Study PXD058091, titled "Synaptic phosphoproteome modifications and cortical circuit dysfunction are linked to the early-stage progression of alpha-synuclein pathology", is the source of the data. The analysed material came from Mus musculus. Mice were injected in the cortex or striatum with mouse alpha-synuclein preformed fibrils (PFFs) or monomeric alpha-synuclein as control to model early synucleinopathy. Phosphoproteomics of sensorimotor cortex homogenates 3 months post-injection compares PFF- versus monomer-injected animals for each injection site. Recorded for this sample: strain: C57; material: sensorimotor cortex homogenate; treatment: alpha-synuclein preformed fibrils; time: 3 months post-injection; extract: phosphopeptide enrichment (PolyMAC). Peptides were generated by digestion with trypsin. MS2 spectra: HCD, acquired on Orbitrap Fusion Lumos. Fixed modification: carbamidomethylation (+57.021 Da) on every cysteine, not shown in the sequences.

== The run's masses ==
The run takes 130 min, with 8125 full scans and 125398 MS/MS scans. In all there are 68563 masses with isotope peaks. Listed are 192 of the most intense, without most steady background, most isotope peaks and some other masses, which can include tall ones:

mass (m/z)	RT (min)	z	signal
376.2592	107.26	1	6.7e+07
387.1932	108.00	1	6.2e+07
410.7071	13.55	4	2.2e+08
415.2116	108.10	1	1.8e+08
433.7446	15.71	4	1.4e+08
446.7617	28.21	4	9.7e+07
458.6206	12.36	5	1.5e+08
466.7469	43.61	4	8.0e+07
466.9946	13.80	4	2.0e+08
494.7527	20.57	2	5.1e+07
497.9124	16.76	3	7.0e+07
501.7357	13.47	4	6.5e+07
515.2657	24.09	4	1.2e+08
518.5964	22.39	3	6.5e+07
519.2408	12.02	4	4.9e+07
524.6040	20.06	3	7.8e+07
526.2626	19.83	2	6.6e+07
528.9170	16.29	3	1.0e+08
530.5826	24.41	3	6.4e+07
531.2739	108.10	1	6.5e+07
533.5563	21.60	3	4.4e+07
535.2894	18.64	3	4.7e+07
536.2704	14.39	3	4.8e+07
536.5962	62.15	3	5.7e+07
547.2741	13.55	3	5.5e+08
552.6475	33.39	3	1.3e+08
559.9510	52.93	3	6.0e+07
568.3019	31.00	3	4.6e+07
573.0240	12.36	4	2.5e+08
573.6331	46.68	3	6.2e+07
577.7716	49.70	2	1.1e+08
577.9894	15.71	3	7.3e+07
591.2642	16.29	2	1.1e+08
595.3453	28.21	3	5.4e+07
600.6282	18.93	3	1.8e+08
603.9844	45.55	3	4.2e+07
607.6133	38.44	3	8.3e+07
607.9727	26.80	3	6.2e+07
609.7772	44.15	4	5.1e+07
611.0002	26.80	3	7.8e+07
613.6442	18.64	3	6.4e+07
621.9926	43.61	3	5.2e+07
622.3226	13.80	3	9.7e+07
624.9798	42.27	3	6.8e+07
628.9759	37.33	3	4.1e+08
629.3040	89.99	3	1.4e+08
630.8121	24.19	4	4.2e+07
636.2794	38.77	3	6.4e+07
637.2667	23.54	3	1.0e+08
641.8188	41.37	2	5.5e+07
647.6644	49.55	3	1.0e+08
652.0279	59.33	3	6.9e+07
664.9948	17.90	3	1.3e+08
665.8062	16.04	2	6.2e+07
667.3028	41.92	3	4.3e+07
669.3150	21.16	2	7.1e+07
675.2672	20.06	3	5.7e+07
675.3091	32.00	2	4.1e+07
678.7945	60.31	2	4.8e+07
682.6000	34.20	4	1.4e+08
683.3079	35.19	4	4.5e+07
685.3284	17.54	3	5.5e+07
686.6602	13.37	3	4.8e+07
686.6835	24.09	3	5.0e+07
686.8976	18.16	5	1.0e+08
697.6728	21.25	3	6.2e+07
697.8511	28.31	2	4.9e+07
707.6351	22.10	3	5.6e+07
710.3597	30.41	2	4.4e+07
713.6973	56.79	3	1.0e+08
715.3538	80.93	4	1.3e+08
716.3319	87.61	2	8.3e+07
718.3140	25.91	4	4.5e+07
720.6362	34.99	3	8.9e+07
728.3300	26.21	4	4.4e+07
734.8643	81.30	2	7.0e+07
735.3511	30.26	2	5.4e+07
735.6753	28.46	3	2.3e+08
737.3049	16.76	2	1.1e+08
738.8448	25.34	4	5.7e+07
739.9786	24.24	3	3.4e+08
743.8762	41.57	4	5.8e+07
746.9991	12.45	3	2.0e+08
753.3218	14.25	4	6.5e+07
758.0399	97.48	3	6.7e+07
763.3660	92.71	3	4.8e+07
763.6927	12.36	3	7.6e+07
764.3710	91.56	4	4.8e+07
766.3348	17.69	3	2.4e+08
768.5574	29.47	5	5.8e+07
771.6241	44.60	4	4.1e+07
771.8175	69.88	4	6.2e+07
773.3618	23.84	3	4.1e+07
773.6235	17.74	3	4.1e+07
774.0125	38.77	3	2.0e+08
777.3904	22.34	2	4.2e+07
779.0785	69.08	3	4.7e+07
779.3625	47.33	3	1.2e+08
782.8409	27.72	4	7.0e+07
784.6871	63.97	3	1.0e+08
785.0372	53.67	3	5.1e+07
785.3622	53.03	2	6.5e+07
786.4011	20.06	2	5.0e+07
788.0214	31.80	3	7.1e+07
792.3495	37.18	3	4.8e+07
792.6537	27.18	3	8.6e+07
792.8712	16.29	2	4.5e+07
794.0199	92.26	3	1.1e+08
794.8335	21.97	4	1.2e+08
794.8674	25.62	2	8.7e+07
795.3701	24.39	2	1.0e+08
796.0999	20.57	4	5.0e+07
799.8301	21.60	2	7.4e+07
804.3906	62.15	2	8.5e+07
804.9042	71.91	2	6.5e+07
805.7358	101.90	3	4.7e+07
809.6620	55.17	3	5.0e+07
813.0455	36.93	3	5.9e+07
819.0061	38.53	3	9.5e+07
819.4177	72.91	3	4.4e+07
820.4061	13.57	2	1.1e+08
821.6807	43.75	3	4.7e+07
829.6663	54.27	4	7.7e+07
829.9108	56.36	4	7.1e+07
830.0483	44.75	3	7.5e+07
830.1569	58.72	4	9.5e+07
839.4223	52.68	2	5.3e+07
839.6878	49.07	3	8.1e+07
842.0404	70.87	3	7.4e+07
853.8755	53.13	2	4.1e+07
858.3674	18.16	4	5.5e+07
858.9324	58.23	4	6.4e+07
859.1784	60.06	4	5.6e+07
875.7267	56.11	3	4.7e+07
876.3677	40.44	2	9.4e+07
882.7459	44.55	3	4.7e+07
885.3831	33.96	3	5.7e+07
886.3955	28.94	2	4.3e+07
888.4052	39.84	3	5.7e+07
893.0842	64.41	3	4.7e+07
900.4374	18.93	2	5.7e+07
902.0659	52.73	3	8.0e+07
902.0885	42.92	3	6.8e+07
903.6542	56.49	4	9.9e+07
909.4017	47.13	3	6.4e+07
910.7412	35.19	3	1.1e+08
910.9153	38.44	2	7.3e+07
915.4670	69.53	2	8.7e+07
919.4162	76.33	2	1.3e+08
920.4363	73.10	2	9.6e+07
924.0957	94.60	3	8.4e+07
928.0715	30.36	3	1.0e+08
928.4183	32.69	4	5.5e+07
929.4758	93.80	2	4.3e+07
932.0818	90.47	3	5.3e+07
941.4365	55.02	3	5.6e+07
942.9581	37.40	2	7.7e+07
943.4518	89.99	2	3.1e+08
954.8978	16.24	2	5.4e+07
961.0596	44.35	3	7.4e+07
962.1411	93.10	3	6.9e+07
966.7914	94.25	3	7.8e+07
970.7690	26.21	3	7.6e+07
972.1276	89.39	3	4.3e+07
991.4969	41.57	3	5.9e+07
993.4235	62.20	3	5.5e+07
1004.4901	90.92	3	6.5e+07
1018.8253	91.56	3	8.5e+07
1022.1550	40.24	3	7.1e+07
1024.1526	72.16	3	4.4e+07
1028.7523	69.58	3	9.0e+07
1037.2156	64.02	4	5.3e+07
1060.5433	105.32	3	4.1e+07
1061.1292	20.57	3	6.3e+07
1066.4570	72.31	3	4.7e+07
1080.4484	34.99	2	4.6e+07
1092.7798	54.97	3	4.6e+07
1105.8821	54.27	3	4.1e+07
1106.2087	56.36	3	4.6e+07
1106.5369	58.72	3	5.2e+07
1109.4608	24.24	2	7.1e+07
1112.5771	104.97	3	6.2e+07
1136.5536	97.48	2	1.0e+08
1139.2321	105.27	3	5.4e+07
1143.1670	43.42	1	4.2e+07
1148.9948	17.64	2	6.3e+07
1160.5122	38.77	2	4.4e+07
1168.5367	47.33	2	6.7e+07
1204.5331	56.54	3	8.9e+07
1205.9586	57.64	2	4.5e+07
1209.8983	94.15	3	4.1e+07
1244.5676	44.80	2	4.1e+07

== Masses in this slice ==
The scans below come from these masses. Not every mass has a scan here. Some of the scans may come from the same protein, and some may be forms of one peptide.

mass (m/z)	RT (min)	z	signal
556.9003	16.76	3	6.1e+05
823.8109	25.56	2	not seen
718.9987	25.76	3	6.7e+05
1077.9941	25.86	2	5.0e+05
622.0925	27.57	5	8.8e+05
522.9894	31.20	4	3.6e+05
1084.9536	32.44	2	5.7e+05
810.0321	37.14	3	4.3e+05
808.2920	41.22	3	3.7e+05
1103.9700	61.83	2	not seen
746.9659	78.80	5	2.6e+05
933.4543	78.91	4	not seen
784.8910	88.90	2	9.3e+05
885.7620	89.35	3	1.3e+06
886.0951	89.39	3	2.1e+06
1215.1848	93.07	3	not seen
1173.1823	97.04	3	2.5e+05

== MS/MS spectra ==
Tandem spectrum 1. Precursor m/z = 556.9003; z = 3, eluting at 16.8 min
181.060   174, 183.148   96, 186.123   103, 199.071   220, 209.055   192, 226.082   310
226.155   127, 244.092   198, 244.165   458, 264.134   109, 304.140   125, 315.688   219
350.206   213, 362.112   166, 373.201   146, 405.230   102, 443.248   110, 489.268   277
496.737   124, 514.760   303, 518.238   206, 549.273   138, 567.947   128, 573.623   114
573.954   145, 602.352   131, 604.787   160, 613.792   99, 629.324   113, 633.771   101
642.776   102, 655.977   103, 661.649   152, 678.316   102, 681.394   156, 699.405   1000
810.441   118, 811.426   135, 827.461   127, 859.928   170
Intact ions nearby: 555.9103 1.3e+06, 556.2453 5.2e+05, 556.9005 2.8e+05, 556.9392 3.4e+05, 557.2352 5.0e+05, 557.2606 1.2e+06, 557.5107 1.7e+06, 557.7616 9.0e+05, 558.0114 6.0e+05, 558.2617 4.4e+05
Matches:
#1 QSEES(+79.97)PADDGELRR: fairly confident, 90%
Source protein: Transcriptional regulator ATRX (Atrx, Q61687)
Fragment ions:
181.060   174 "unassigned", 183.148   96 "unassigned", 186.123   103 "unassigned", 199.071   220 "b2-NH3", 209.055   192 "unassigned", 226.082   310 "unassigned"
226.155   127 "unassigned", 244.092   198 "unassigned", 244.165   458 "unassigned", 264.134   109 "unassigned", 304.140   125 "unassigned", 315.688   219 "y5^2"
350.206   213 "unassigned", 362.112   166 "unassigned", 373.201   146 "y6^2", 405.230   102 "unassigned", 443.248   110 "unassigned", 489.268   277 "unassigned"
496.737   124 "unassigned", 514.760   303 "y9^2", 518.238   206 "unassigned", 549.273   138 "y10-H3PO4^2", 567.947   128 "unassigned", 573.623   114 "unassigned"
573.954   145 "unassigned", 602.352   131 "unassigned", 604.787   160 "unassigned", 613.792   99 "y11-H3PO4^2", 629.324   113 "unassigned", 633.771   101 "unassigned"
642.776   102 "unassigned", 655.977   103 "unassigned", 661.649   152 "unassigned", 678.316   102 "y12-H3PO4^2", 681.394   156 "unassigned", 699.405   1000 "unassigned"
810.441   118 "unassigned", 811.426   135 "unassigned", 827.461   127 "unassigned", 859.928   170 "unassigned"

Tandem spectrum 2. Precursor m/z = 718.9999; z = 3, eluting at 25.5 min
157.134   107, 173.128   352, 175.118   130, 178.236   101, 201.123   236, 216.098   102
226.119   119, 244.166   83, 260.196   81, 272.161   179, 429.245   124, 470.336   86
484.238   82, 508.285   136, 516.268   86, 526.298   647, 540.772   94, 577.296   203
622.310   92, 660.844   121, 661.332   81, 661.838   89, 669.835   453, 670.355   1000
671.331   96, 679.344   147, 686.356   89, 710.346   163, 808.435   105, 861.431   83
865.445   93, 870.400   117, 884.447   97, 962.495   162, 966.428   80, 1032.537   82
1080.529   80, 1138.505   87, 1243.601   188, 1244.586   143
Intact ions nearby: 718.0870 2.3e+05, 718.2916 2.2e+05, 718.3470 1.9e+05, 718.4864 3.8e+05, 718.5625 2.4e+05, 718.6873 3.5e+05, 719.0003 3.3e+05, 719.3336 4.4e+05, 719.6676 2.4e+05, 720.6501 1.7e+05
Matches:
#1 SLAASGAQQPDS(+79.97)PGGPQPPGQK: fairly confident, 90%
Source protein: Intracellular hyaluronan-binding protein 4 (Habp4, Q9JKS5)
Fragment ions:
157.134   107 "unassigned", 173.128   352 "a2", 175.118   130 "unassigned", 178.236   101 "unassigned", 201.123   236 "b2", 216.098   102 "internal-ASG"
226.119   119 "unassigned", 244.166   83 "a3", 260.196   81 "unassigned", 272.161   179 "b3", 429.245   124 "y4", 470.336   86 "unassigned"
484.238   82 "unassigned", 508.285   136 "unassigned", 516.268   86 "y11-H3PO4^2", 526.298   647 "y5", 540.772   94 "unassigned", 577.296   203 "unassigned"
622.310   92 "y13-H3PO4^2", 660.844   121 "unassigned", 661.332   81 "unassigned", 661.838   89 "unassigned", 669.835   453 "unassigned", 670.355   1000 "unassigned"
671.331   96 "unassigned", 679.344   147 "unassigned", 686.356   89 "b8", 710.346   163 "unassigned", 808.435   105 "y8", 861.431   83 "unassigned"
865.445   93 "y9", 870.400   117 "unassigned", 884.447   97 "unassigned", 962.495   162 "y10", 966.428   80 "unassigned", 1032.537   82 "unassigned"
1080.529   80 "unassigned", 1138.505   87 "unassigned", 1243.601   188 "y13-H3PO4", 1244.586   143 "unassigned"

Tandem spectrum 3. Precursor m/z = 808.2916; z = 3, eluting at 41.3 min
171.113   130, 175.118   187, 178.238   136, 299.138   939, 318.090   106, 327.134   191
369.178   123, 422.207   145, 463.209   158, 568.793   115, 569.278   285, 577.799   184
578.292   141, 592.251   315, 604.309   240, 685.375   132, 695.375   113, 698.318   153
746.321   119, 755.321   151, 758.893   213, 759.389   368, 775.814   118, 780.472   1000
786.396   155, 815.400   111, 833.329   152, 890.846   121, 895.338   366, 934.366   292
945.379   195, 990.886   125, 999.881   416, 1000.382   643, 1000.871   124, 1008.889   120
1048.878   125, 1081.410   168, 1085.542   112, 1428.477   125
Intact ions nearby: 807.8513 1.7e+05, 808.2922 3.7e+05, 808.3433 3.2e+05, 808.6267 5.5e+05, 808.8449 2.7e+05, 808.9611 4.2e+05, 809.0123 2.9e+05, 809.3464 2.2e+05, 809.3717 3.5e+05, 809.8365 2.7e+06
Matches:
#1 YYMSDDISRDS(+79.97)DGMDEQCR: tentative, 50%
#2 YYMSDDIS(+79.97)RDSDGMDEQCR: tentative, 45%
The fragments leave the site open.
Source protein: Transcriptional regulator ATRX (Atrx, Q61687)
Fragment ions (first sequence):
171.113   130 "unassigned", 175.118   187 "y1", 178.238   136 "unassigned", 299.138   939 "a2", 318.090   106 "unassigned", 327.134   191 "b2"
369.178   123 "unassigned", 422.207   145 "unassigned", 463.209   158 "y3", 568.793   115 "unassigned", 569.278   285 "unassigned", 577.799   184 "unassigned"
578.292   141 "unassigned", 592.251   315 "y4", 604.309   240 "unassigned", 685.375   132 "unassigned", 695.375   113 "unassigned", 698.318   153 "unassigned"
746.321   119 "unassigned", 755.321   151 "unassigned", 758.893   213 "unassigned", 759.389   368 "unassigned", 775.814   118 "y13-H3PO4^2", 780.472   1000 "unassigned"
786.396   155 "unassigned", 815.400   111 "unassigned", 833.329   152 "y14-H3PO4^2", 890.846   121 "y15-H3PO4^2", 895.338   366 "y7", 934.366   292 "y16-H3PO4^2"
945.379   195 "unassigned", 990.886   125 "unassigned", 999.881   416 "y17-H3PO4^2", 1000.382   643 "y17-H3PO4^2 M+1", 1000.871   124 "unassigned", 1008.889   120 "unassigned"
1048.878   125 "y17^2", 1081.410   168 "y18-H3PO4^2", 1085.542   112 "unassigned", 1428.477   125 "unassigned"

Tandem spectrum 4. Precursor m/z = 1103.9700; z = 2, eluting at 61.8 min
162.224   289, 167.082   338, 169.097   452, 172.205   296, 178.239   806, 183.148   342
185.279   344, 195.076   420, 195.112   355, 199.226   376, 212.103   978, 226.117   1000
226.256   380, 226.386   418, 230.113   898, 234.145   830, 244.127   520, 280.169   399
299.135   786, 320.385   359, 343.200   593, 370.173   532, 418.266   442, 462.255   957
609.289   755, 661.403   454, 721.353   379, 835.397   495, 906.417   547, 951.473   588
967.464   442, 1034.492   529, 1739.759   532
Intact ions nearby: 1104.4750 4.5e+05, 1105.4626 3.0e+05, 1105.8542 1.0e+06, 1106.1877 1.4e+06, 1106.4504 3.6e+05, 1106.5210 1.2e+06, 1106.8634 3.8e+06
Matches:
#1 TQS(+79.97)APNFTDMQANCVDISK: leaning, 65%
#2 T(+79.97)QSAPNFTDMQANCVDISK: doubtful, 20%
#3 TQSAPNFT(+79.97)DMQANCVDISK: doubtful, 5%
The fragments leave the site open.
Source protein: Oxysterol-binding protein-related protein 6 (Osbpl6, Q8BXR9)
Fragment ions (first sequence):
162.224   289 "unassigned", 167.082   338 "unassigned", 169.097   452 "internal-AP", 172.205   296 "unassigned", 178.239   806 "unassigned", 183.148   342 "unassigned"
185.279   344 "unassigned", 195.076   420 "unassigned", 195.112   355 "unassigned", 199.226   376 "unassigned", 212.103   978 "b2-H2O", 226.117   1000 "unassigned"
226.256   380 "unassigned", 226.386   418 "unassigned", 230.113   898 "b2", 234.145   830 "y2", 244.127   520 "unassigned", 280.169   399 "unassigned"
299.135   786 "b3-H3PO4", 320.385   359 "unassigned", 343.200   593 "unassigned", 370.173   532 "b4-H3PO4", 418.266   442 "unassigned", 462.255   957 "y4"
609.289   755 "unassigned", 661.403   454 "unassigned", 721.353   379 "y6", 835.397   495 "y7", 906.417   547 "unassigned", 951.473   588 "unassigned"
967.464   442 "unassigned", 1034.492   529 "y9", 1739.759   532 "y15"

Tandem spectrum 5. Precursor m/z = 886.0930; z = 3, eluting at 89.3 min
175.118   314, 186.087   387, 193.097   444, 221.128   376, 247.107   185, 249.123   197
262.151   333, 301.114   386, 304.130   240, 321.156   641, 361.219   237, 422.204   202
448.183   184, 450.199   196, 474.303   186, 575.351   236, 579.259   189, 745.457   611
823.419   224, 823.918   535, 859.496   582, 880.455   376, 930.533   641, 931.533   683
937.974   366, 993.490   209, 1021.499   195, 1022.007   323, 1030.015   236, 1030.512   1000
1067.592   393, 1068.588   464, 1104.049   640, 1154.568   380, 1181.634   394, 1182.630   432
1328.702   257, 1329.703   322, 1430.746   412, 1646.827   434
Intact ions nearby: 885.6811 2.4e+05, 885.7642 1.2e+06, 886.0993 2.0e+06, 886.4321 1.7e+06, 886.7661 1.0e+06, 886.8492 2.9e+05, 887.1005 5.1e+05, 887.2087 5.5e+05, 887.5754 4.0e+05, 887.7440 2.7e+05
Matches:
#1 GAGYTFGQDISETFN(+0.98)HANGLTLVSR: fairly confident, 90%
Source protein: Serine/threonine-protein phosphatase 2A catalytic subunit alpha isoform (Ppp2ca, P63330) (or a close relative)
Fragment ions:
175.118   314 "y1", 186.087   387 "b3", 193.097   444 "unassigned", 221.128   376 "internal-TF-CO", 247.107   185 "unassigned", 249.123   197 "internal-TF"
262.151   333 "y2", 301.114   386 "internal-GQD", 304.130   240 "unassigned", 321.156   641 "unassigned", 361.219   237 "y3", 422.204   202 "a5"
448.183   184 "internal-FGQD", 450.199   196 "b5", 474.303   186 "y4", 575.351   236 "y5", 579.259   189 "b6-H2O", 745.457   611 "y7"
823.419   224 "unassigned", 823.918   535 "y15^2", 859.496   582 "y8", 880.455   376 "y16^2", 930.533   641 "y9", 931.533   683 "y9 M+1"
937.974   366 "y17^2", 993.490   209 "y18-NH3^2", 1021.499   195 "y19-H2O^2", 1022.007   323 "y19-NH3^2", 1030.015   236 "unassigned", 1030.512   1000 "y19^2"
1067.592   393 "y10", 1068.588   464 "y10 M+1", 1104.049   640 "y20^2", 1154.568   380 "y21^2", 1181.634   394 "unassigned", 1182.630   432 "y11"
1328.702   257 "unassigned", 1329.703   322 "y12", 1430.746   412 "y13", 1646.827   434 "y15"

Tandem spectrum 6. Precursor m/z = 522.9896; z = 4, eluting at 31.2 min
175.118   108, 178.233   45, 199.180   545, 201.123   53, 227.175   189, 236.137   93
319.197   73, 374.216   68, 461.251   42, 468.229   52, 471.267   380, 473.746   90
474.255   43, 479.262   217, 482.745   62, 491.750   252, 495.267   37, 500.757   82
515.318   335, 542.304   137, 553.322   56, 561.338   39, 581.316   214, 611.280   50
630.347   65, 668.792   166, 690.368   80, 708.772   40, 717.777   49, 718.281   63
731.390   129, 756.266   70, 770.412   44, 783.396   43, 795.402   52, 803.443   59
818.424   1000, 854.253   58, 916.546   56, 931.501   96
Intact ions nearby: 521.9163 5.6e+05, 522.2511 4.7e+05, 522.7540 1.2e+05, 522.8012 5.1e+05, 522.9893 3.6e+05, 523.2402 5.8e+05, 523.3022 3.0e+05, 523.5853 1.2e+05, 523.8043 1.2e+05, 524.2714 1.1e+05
Matches:
#1 RHSSLPTES(+79.97)DEDIAPAQR: tentative, 55%
#2 RHSSLPT(+79.97)ESDEDIAPAQR: doubtful, 30%
The fragments leave the site open.
Source protein: AP-3 complex subunit delta-1 (Ap3d1, O54774)
Fragment ions (first sequence):
175.118   108 "y1", 178.233   45 "unassigned", 199.180   545 "unassigned", 201.123   53 "unassigned", 227.175   189 "unassigned", 236.137   93 "y4^2"
319.197   73 "unassigned", 374.216   68 "y3", 461.251   42 "unassigned", 468.229   52 "b4", 471.267   380 "y4", 473.746   90 "unassigned"
474.255   43 "unassigned", 479.262   217 "unassigned", 482.745   62 "unassigned", 491.750   252 "unassigned", 495.267   37 "unassigned", 500.757   82 "unassigned"
515.318   335 "unassigned", 542.304   137 "y5", 553.322   56 "a5", 561.338   39 "unassigned", 581.316   214 "b5", 611.280   50 "b11-H3PO4^2"
630.347   65 "unassigned", 668.792   166 "b12-H3PO4^2", 690.368   80 "unassigned", 708.772   40 "b12-H2O^2", 717.777   49 "b12^2", 718.281   63 "b12^2 M+1"
731.390   129 "unassigned", 756.266   70 "unassigned", 770.412   44 "y7", 783.396   43 "unassigned", 795.402   52 "unassigned", 803.443   59 "unassigned"
818.424   1000 "unassigned", 854.253   58 "unassigned", 916.546   56 "unassigned", 931.501   96 "unassigned"
Probable second peptide in the scan: LLSTDPVTAK, 2+, precursor 522.80. Ions: 227.175 is b2, 319.197 is y3, 515.318 is y5, 630.347 is y6, 731.390 is y7, 818.424 is y8, 931.501 is y9

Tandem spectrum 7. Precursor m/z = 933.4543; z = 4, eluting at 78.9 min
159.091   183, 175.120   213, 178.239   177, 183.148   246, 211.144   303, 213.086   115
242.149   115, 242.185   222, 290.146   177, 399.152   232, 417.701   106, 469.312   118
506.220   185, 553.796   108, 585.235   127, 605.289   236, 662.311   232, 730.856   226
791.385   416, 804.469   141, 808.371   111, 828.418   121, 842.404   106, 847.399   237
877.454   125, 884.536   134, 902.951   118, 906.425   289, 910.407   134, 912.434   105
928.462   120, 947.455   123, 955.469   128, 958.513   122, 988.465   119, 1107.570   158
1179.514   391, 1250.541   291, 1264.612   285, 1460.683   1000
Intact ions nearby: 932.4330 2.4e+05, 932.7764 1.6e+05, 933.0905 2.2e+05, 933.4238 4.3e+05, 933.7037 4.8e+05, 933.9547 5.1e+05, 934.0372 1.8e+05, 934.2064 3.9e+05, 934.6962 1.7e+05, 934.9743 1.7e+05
Matches:
#1 KLSDHKLNST(+79.97)PDADWLQLKPLAGTDDSVVSEDR: tentative, 40%
#2 KLS(+79.97)DHKLNSTPDADWLQLKPLAGTDDSVVSEDR: doubtful, 30%
#3 KLSDHKLNS(+79.97)TPDADWLQLKPLAGTDDSVVSEDR: doubtful, 20%
The fragments leave the site open.
Source protein: Zinc transporter ZIP10 (Slc39a10, Q6P5F6)
Fragment ions (first sequence):
159.091   183 "Imm-W", 175.120   213 "y1", 178.239   177 "unassigned", 183.148   246 "internal-PL-CO", 211.144   303 "internal-PL", 213.086   115 "internal-PD"
242.149   115 "internal-LQ", 242.185   222 "b2", 290.146   177 "y2", 399.152   232 "internal-PDAD", 417.701   106 "unassigned", 469.312   118 "unassigned"
506.220   185 "y4", 553.796   108 "b10-H3PO4^2", 585.235   127 "internal-PDADW", 605.289   236 "y5", 662.311   232 "unassigned", 730.856   226 "y14^2"
791.385   416 "y7", 804.469   141 "b7-H2O", 808.371   111 "unassigned", 828.418   121 "unassigned", 842.404   106 "unassigned", 847.399   237 "unassigned"
877.454   125 "unassigned", 884.536   134 "unassigned", 902.951   118 "unassigned", 906.425   289 "y8", 910.407   134 "unassigned", 912.434   105 "unassigned"
928.462   120 "unassigned", 947.455   123 "unassigned", 955.469   128 "unassigned", 958.513   122 "unassigned", 988.465   119 "unassigned", 1107.570   158 "unassigned"
1179.514   391 "y11", 1250.541   291 "y12", 1264.612   285 "unassigned", 1460.683   1000 "y14"

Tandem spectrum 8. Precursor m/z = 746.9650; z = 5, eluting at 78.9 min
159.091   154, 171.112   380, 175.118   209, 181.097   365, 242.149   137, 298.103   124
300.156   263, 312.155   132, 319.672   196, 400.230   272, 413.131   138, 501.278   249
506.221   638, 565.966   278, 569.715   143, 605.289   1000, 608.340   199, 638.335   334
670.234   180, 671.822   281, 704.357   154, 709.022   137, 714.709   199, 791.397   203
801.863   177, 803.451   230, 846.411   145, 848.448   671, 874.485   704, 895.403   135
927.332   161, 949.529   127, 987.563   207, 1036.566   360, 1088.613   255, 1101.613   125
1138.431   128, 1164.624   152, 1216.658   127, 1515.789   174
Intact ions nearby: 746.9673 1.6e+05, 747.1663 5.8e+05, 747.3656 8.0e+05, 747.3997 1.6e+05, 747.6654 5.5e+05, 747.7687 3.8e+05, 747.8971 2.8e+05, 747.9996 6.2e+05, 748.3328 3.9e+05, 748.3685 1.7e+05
Matches:
#1 KLSDHKLNST(+79.97)PDADWLQLKPLAGTDDSVVSEDR: doubtful, 30%
#2 KLSDHKLNS(+79.97)TPDADWLQLKPLAGTDDSVVSEDR: doubtful, 15%
#3 KLS(+79.97)DHKLNSTPDADWLQLKPLAGTDDSVVSEDR: doubtful, 10%
The fragments leave the site open.
Source protein: Zinc transporter ZIP10 (Slc39a10, Q6P5F6), if the peptide is right
Fragment ions (first sequence):
159.091   154 "Imm-W", 171.112   380 "unassigned", 175.118   209 "y1", 181.097   365 "unassigned", 242.149   137 "internal-LAG", 298.103   124 "unassigned"
300.156   263 "unassigned", 312.155   132 "unassigned", 319.672   196 "unassigned", 400.230   272 "unassigned", 413.131   138 "unassigned", 501.278   249 "unassigned"
506.221   638 "y4", 565.966   278 "unassigned", 569.715   143 "unassigned", 605.289   1000 "y5", 608.340   199 "unassigned", 638.335   334 "unassigned"
670.234   180 "unassigned", 671.822   281 "unassigned", 704.357   154 "y6", 709.022   137 "unassigned", 714.709   199 "unassigned", 791.397   203 "unassigned"
801.863   177 "b14^2", 803.451   230 "unassigned", 846.411   145 "unassigned", 848.448   671 "unassigned", 874.485   704 "unassigned", 895.403   135 "unassigned"
927.332   161 "unassigned", 949.529   127 "unassigned", 987.563   207 "unassigned", 1036.566   360 "unassigned", 1088.613   255 "unassigned", 1101.613   125 "unassigned"
1138.431   128 "unassigned", 1164.624   152 "unassigned", 1216.658   127 "unassigned", 1515.789   174 "unassigned"

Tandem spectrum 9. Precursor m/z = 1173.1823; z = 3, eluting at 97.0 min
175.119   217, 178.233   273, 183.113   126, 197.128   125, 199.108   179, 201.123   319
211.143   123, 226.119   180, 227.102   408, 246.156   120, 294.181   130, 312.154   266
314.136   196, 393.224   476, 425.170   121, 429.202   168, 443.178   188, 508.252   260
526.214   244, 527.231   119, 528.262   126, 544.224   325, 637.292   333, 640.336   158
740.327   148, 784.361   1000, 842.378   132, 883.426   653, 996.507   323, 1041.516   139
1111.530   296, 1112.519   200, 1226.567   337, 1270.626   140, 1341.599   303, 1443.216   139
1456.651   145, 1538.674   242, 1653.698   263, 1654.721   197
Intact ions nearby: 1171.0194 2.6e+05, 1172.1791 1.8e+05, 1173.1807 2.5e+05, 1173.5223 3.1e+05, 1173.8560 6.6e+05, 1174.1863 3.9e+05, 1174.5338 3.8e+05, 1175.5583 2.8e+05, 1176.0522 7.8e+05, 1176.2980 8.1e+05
Matches:
#1 EVPESETPVDTNLIELDT(+79.97)NDDDIVFEDFAR: tentative, 60%
#2 EVPESET(+79.97)PVDTNLIELDTNDDDIVFEDFAR: doubtful, 15%
#3 EVPES(+79.97)ETPVDTNLIELDTNDDDIVFEDFAR: doubtful, 10%
The fragments leave the site open.
Source protein: Beta-arrestin-1 (Arrb1, Q8BWG8)
Fragment ions (first sequence):
175.119   217 "y1", 178.233   273 "unassigned", 183.113   126 "unassigned", 197.128   125 "internal-VP", 199.108   179 "internal-TP", 201.123   319 "a2"
211.143   123 "unassigned", 226.119   180 "unassigned", 227.102   408 "internal-PE", 246.156   120 "y2", 294.181   130 "unassigned", 312.154   266 "internal-PVD"
314.136   196 "internal-PES", 393.224   476 "y3", 425.170   121 "unassigned", 429.202   168 "unassigned", 443.178   188 "internal-PESE", 508.252   260 "y4"
526.214   244 "unassigned", 527.231   119 "unassigned", 528.262   126 "unassigned", 544.224   325 "internal-PESET", 637.292   333 "y5", 640.336   158 "unassigned"
740.327   148 "unassigned", 784.361   1000 "y6", 842.378   132 "unassigned", 883.426   653 "y7", 996.507   323 "y8", 1041.516   139 "unassigned"
1111.530   296 "y9", 1112.519   200 "unassigned", 1226.567   337 "y10", 1270.626   140 "unassigned", 1341.599   303 "y11", 1443.216   139 "unassigned"
1456.651   145 "unassigned", 1538.674   242 "y13-H3PO4", 1653.698   263 "y14-H3PO4", 1654.721   197 "unassigned"

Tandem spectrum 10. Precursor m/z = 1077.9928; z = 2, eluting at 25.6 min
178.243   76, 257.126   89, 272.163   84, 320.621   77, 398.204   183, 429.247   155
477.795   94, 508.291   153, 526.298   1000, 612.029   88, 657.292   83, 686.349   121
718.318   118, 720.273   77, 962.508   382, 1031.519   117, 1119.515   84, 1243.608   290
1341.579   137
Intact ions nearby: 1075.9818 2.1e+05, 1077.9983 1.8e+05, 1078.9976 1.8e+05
Same neutral mass as scan 2, in a different charge state and at about the same time. Recurring here: that scan's b3, b8, y4, y5 and y10.
Matches:
#1 SLAASGAQQPDS(+79.97)PGGPQPPGQK: fairly confident, 90%
Source protein: Intracellular hyaluronan-binding protein 4 (Habp4, Q9JKS5)
Fragment ions:
178.243   76 "unassigned", 257.126   89 "internal-QQ", 272.163   84 "b3", 320.621   77 "unassigned", 398.204   183 "unassigned", 429.247   155 "y4"
477.795   94 "unassigned", 508.291   153 "unassigned", 526.298   1000 "y5", 612.029   88 "unassigned", 657.292   83 "unassigned", 686.349   121 "b8"
718.318   118 "unassigned", 720.273   77 "unassigned", 962.508   382 "y10", 1031.519   117 "y11-H3PO4", 1119.515   84 "unassigned", 1243.608   290 "y13-H3PO4"
1341.579   137 "y13"

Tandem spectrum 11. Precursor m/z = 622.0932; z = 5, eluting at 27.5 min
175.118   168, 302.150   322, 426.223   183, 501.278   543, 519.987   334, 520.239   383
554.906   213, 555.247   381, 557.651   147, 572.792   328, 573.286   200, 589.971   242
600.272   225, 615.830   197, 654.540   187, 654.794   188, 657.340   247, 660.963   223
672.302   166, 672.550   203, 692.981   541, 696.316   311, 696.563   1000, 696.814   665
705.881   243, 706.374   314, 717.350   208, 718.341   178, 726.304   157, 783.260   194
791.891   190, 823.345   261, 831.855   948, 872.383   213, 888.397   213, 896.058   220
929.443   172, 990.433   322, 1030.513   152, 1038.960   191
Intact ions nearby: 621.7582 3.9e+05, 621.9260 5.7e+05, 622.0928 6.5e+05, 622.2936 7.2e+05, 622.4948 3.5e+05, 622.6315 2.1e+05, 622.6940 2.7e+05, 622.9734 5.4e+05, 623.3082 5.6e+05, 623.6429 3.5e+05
Matches:
#1 KKENSEVNTPGFLPNHDHSEQYEHNR: fairly confident, 90%
Source protein: Zinc transporter ZIP10 (Slc39a10, Q6P5F6)
Fragment ions:
175.118   168 "y1", 302.150   322 "internal-PGF", 426.223   183 "y3", 501.278   543 "unassigned", 519.987   334 "unassigned", 520.239   383 "unassigned"
554.906   213 "y13^3", 555.247   381 "unassigned", 557.651   147 "unassigned", 572.792   328 "unassigned", 573.286   200 "unassigned", 589.971   242 "unassigned"
600.272   225 "y9^2", 615.830   197 "unassigned", 654.540   187 "unassigned", 654.794   188 "unassigned", 657.340   247 "b12-H2O^2", 660.963   223 "unassigned"
672.302   166 "unassigned", 672.550   203 "unassigned", 692.981   541 "y17^3", 696.316   311 "unassigned", 696.563   1000 "unassigned", 696.814   665 "unassigned"
705.881   243 "unassigned", 706.374   314 "unassigned", 717.350   208 "unassigned", 718.341   178 "y5", 726.304   157 "y11^2", 783.260   194 "unassigned"
791.891   190 "unassigned", 823.345   261 "y13-NH3^2", 831.855   948 "y13^2", 872.383   213 "unassigned", 888.397   213 "y14^2", 896.058   220 "unassigned"
929.443   172 "unassigned", 990.433   322 "y16^2", 1030.513   152 "b9", 1038.960   191 "y17^2"

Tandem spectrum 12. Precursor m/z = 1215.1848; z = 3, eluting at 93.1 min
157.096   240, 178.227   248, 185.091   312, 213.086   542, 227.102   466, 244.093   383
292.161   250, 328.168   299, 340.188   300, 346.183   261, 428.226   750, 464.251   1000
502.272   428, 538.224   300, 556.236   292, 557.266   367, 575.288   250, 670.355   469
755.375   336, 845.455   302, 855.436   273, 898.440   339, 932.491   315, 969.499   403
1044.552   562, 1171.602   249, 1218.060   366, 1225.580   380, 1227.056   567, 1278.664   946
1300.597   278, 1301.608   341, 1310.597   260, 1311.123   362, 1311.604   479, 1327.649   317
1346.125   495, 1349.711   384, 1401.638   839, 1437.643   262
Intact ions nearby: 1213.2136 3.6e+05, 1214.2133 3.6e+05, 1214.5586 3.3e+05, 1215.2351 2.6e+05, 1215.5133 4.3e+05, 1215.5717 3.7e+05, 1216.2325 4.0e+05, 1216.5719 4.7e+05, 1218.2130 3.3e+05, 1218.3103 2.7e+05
Matches:
#1 TT(+79.97)STSNPSS(+79.97)PAPDWYKDFVTDTDAEVLEHSGK selected as M+1: doubtful, 10%
#2 TTSTS(+79.97)NPSS(+79.97)PAPDWYKDFVTDTDAEVLEHSGK selected as M+1: doubtful, 10%
#3 T(+79.97)TSTSNPSS(+79.97)PAPDWYKDFVTDTDAEVLEHSGK selected as M+1: doubtful, 10%
#4 TTSTSNPS(+79.97)S(+79.97)PAPDWYKDFVTDTDAEVLEHSGK selected as M+1: doubtful, 5%
The fragments leave the site open.
Source protein: Transcriptional regulator ATRX (Atrx, Q61687), if the peptide is right
Fragment ions (first sequence):
157.096   240 "unassigned", 178.227   248 "unassigned", 185.091   312 "b2-H3PO4", 213.086   542 "unassigned", 227.102   466 "unassigned", 244.093   383 "unassigned"
292.161   250 "unassigned", 328.168   299 "unassigned", 340.188   300 "unassigned", 346.183   261 "unassigned", 428.226   750 "y4", 464.251   1000 "unassigned"
502.272   428 "unassigned", 538.224   300 "unassigned", 556.236   292 "unassigned", 557.266   367 "y5", 575.288   250 "unassigned", 670.355   469 "y6"
755.375   336 "unassigned", 845.455   302 "unassigned", 855.436   273 "unassigned", 898.440   339 "unassigned", 932.491   315 "unassigned", 969.499   403 "y9"
1044.552   562 "unassigned", 1171.602   249 "unassigned", 1218.060   366 "y21-NH3^2", 1225.580   380 "unassigned", 1227.056   567 "unassigned", 1278.664   946 "unassigned"
1300.597   278 "y12", 1301.608   341 "y23-H2O^2", 1310.597   260 "y23^2", 1311.123   362 "unassigned", 1311.604   479 "unassigned", 1327.649   317 "unassigned"
1346.125   495 "unassigned", 1349.711   384 "unassigned", 1401.638   839 "y13", 1437.643   262 "y25^2"

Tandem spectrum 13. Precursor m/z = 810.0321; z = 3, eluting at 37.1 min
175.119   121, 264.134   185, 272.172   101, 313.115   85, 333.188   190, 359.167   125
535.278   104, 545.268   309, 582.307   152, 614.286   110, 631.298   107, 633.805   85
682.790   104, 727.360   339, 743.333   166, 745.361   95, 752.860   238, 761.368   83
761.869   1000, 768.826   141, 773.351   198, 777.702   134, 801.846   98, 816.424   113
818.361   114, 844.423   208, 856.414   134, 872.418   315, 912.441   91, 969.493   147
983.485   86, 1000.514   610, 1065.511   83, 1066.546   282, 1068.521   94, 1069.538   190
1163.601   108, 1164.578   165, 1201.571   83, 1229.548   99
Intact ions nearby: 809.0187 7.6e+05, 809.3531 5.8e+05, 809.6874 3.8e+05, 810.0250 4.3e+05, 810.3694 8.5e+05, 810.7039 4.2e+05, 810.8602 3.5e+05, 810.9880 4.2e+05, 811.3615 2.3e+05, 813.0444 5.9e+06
Matches:
#1 RSDSQQAVKS(+79.97)PPLLES(+79.97)PDASR: confident, 99%
Source protein: Sorting nexin-17 (Snx17, Q8BVL3)
Fragment ions:
175.119   121 "y1", 264.134   185 "y5-H2O^2", 272.172   101 "unassigned", 313.115   85 "unassigned", 333.188   190 "y3", 359.167   125 "b3"
535.278   104 "b10-H3PO4^2", 545.268   309 "y5", 582.307   152 "y11-H3PO4^2", 614.286   110 "y6-H3PO4", 631.298   107 "y11^2", 633.805   85 "unassigned"
682.790   104 "unassigned", 727.360   339 "unassigned", 743.333   166 "y7-H3PO4", 745.361   95 "a7", 752.860   238 "unassigned", 761.368   83 "unassigned"
761.869   1000 "unassigned", 768.826   141 "unassigned", 773.351   198 "b7", 777.702   134 "unassigned", 801.846   98 "unassigned", 816.424   113 "unassigned"
818.361   114 "unassigned", 844.423   208 "a8", 856.414   134 "y8-H3PO4", 872.418   315 "b8", 912.441   91 "unassigned", 969.493   147 "y9-H3PO4"
983.485   86 "b9-NH3", 1000.514   610 "b9", 1065.511   83 "unassigned", 1066.546   282 "y10-H3PO4", 1068.521   94 "unassigned", 1069.538   190 "b10-H3PO4"
1163.601   108 "y11-H3PO4", 1164.578   165 "unassigned", 1201.571   83 "unassigned", 1229.548   99 "unassigned"

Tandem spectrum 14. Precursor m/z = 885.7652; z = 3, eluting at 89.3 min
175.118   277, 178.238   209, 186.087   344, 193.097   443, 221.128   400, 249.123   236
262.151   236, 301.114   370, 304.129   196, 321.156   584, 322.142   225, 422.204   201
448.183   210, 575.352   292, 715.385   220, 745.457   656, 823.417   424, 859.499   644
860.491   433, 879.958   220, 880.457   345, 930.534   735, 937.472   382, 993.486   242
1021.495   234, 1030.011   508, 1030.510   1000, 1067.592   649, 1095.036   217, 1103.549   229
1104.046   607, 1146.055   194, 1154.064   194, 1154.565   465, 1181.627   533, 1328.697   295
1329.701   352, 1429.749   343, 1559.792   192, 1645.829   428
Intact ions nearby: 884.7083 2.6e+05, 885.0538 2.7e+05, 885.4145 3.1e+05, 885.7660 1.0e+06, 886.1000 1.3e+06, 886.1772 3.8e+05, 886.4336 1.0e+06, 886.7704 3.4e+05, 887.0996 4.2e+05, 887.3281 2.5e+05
Compared with scan 5, this peptide measures about 0.98 Da lighter. Recurring here: scan 5's b3, y1, y2, y5, y7, y8, y9 and y10. Moved by the same mass, divided by the ion's charge: scan 5's y11 to 1181.627, y12 to 1328.697, y13 to 1429.749, y15 to 1645.829, y15^2 to 823.417.
Matches:
#1 GAGYTFGQDISETFNHANGLTLVSR: confident, 99%
Source protein: Serine/threonine-protein phosphatase 2A catalytic subunit alpha isoform (Ppp2ca, P63330) (or a close relative)
Fragment ions:
175.118   277 "y1", 178.238   209 "unassigned", 186.087   344 "b3", 193.097   443 "unassigned", 221.128   400 "internal-TF-CO", 249.123   236 "internal-TF"
262.151   236 "y2", 301.114   370 "internal-GQD", 304.129   196 "internal-GYT-H2O", 321.156   584 "unassigned", 322.142   225 "internal-GYT", 422.204   201 "unassigned"
448.183   210 "internal-FGQD", 575.352   292 "y5", 715.385   220 "y13^2", 745.457   656 "y7", 823.417   424 "y15^2", 859.499   644 "y8"
860.491   433 "unassigned", 879.958   220 "y16^2", 880.457   345 "y16^2 M+1", 930.534   735 "y9", 937.472   382 "y17^2", 993.486   242 "unassigned"
1021.495   234 "y19-NH3^2", 1030.011   508 "y19^2", 1030.510   1000 "y19^2 M+1", 1067.592   649 "y10", 1095.036   217 "y20-NH3^2", 1103.549   229 "y20^2"
1104.046   607 "unassigned", 1146.055   194 "unassigned", 1154.064   194 "y21^2", 1154.565   465 "y21^2 M+1", 1181.627   533 "y11", 1328.697   295 "y12"
1329.701   352 "y12 M+1", 1429.749   343 "y13", 1559.792   192 "unassigned", 1645.829   428 "y15"

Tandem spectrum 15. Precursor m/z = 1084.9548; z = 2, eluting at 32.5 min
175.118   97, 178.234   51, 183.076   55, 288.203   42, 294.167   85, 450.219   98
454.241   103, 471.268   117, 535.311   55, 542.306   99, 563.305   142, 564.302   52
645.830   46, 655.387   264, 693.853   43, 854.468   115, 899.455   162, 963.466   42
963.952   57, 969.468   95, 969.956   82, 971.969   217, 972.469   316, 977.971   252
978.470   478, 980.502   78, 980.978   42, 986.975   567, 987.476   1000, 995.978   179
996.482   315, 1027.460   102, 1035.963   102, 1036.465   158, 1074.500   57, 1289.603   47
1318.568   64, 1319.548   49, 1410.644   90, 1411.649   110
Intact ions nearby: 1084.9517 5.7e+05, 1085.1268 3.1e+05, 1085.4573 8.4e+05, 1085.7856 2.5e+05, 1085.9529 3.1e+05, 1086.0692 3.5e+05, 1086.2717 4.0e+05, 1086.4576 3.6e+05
Matches:
#1 RHSS(+79.97)LPTES(+79.97)DEDIAPAQR: tentative, 45%
#2 RHS(+79.97)SLPTES(+79.97)DEDIAPAQR: doubtful, 25%
#3 RHSS(+79.97)LPT(+79.97)ESDEDIAPAQR: doubtful, 10%
#4 RHS(+79.97)SLPT(+79.97)ESDEDIAPAQR: doubtful, 5%
The fragments leave the site open.
Source protein: AP-3 complex subunit delta-1 (Ap3d1, O54774)
Fragment ions (first sequence):
175.118   97 "y1", 178.234   51 "unassigned", 183.076   55 "unassigned", 288.203   42 "unassigned", 294.167   85 "b2", 450.219   98 "b4-H3PO4"
454.241   103 "y4-NH3", 471.268   117 "y4", 535.311   55 "unassigned", 542.306   99 "y5", 563.305   142 "b5-H3PO4", 564.302   52 "unassigned"
645.830   46 "unassigned", 655.387   264 "y6", 693.853   43 "unassigned", 854.468   115 "unassigned", 899.455   162 "y8", 963.466   42 "unassigned"
963.952   57 "unassigned", 969.468   95 "unassigned", 969.956   82 "unassigned", 971.969   217 "unassigned", 972.469   316 "unassigned", 977.971   252 "unassigned"
978.470   478 "unassigned", 980.502   78 "unassigned", 980.978   42 "unassigned", 986.975   567 "unassigned", 987.476   1000 "unassigned", 995.978   179 "unassigned"
996.482   315 "unassigned", 1027.460   102 "unassigned", 1035.963   102 "p-H3PO4^2", 1036.465   158 "p-H3PO4^2 M+1", 1074.500   57 "unassigned", 1289.603   47 "unassigned"
1318.568   64 "unassigned", 1319.548   49 "unassigned", 1410.644   90 "y13-H3PO4", 1411.649   110 "y13-H3PO4 M+1"

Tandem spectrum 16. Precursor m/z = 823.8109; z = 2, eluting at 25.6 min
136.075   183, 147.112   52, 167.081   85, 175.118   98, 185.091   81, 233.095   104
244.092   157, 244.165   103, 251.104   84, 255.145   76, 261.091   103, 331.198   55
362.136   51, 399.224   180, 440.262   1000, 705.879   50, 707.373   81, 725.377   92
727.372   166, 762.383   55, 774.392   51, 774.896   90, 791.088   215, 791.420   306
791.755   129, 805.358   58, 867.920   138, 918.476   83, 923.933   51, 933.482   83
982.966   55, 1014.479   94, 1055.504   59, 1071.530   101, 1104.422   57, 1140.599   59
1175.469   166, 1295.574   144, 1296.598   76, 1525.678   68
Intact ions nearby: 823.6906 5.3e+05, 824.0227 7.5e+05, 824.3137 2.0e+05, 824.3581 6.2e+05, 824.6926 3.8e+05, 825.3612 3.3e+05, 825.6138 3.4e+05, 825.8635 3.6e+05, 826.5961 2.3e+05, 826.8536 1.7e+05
Matches:
#1 EMLAS(+79.97)DDEEESSPK: fairly confident, 90%
Source protein: Nexilin (Nexn, Q7TPW1)
Fragment ions:
136.075   183 "unassigned", 147.112   52 "y1", 167.081   85 "unassigned", 175.118   98 "unassigned", 185.091   81 "unassigned", 233.095   104 "a2"
244.092   157 "unassigned", 244.165   103 "y2", 251.104   84 "unassigned", 255.145   76 "unassigned", 261.091   103 "b2", 331.198   55 "y3"
362.136   51 "unassigned", 399.224   180 "unassigned", 440.262   1000 "unassigned", 705.879   50 "unassigned", 707.373   81 "unassigned", 725.377   92 "unassigned"
727.372   166 "unassigned", 762.383   55 "unassigned", 774.392   51 "unassigned", 774.896   90 "unassigned", 791.088   215 "unassigned", 791.420   306 "unassigned"
791.755   129 "unassigned", 805.358   58 "y7", 867.920   138 "unassigned", 918.476   83 "unassigned", 923.933   51 "unassigned", 933.482   83 "unassigned"
982.966   55 "unassigned", 1014.479   94 "unassigned", 1055.504   59 "unassigned", 1071.530   101 "unassigned", 1104.422   57 "unassigned", 1140.599   59 "unassigned"
1175.469   166 "y11-H3PO4", 1295.574   144 "unassigned", 1296.598   76 "unassigned", 1525.678   68 "unassigned"

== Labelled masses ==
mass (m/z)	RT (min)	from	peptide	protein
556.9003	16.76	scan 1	QSEES(+79.97)PADDGELRR	Atrx
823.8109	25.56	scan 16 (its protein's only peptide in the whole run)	EMLAS(+79.97)DDEEESSPK	Nexn (rests on one peptide)
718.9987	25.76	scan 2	SLAASGAQQPDS(+79.97)PGGPQPPGQK	Habp4
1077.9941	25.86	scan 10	SLAASGAQQPDS(+79.97)PGGPQPPGQK	Habp4
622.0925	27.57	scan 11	KKENSEVNTPGFLPNHDHSEQYEHNR	Slc39a10
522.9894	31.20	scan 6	RHSSLPTES(+79.97)DEDIAPAQR (site uncertain)	Ap3d1
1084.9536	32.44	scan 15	RHSS(+79.97)LPTES(+79.97)DEDIAPAQR (site uncertain)	Ap3d1
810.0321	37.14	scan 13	RSDSQQAVKS(+79.97)PPLLES(+79.97)PDASR	Snx17
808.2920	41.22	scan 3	YYMSDDISRDS(+79.97)DGMDEQCR (site uncertain)	Atrx
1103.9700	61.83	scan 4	TQS(+79.97)APNFTDMQANCVDISK (site uncertain)	Osbpl6
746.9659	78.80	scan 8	KLSDHKLNST(+79.97)PDADWLQLKPLAGTDDSVVSEDR (only a guess)	Slc39a10, if the peptide is right
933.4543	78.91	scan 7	KLSDHKLNST(+79.97)PDADWLQLKPLAGTDDSVVSEDR (site uncertain)	Slc39a10
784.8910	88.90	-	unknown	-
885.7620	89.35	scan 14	GAGYTFGQDISETFNHANGLTLVSR	Ppp2ca (or a close relative)
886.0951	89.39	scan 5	GAGYTFGQDISETFN(+0.98)HANGLTLVSR	Ppp2ca (or a close relative)
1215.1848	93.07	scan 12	TT(+79.97)STSNPSS(+79.97)PAPDWYKDFVTDTDAEVLEHSGK selected as M+1 (only a guess)	Atrx, if the peptide is right
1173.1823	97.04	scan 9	EVPESETPVDTNLIELDT(+79.97)NDDDIVFEDFAR (site uncertain)	Arrb1

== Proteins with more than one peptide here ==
- Scans 1 and 3: 2 peptides of Transcriptional regulator ATRX (Atrx, Q61687). These scans cover residues 202-220 and 1286-1299 of its 2476 residues. Scan 12 may belong here too.
- Scans 7 and 11: 2 peptides of Zinc transporter ZIP10 (Slc39a10, Q6P5F6). These scans cover residues 240-265 and 546-578 of its 833 residues. Scan 8 may belong here too.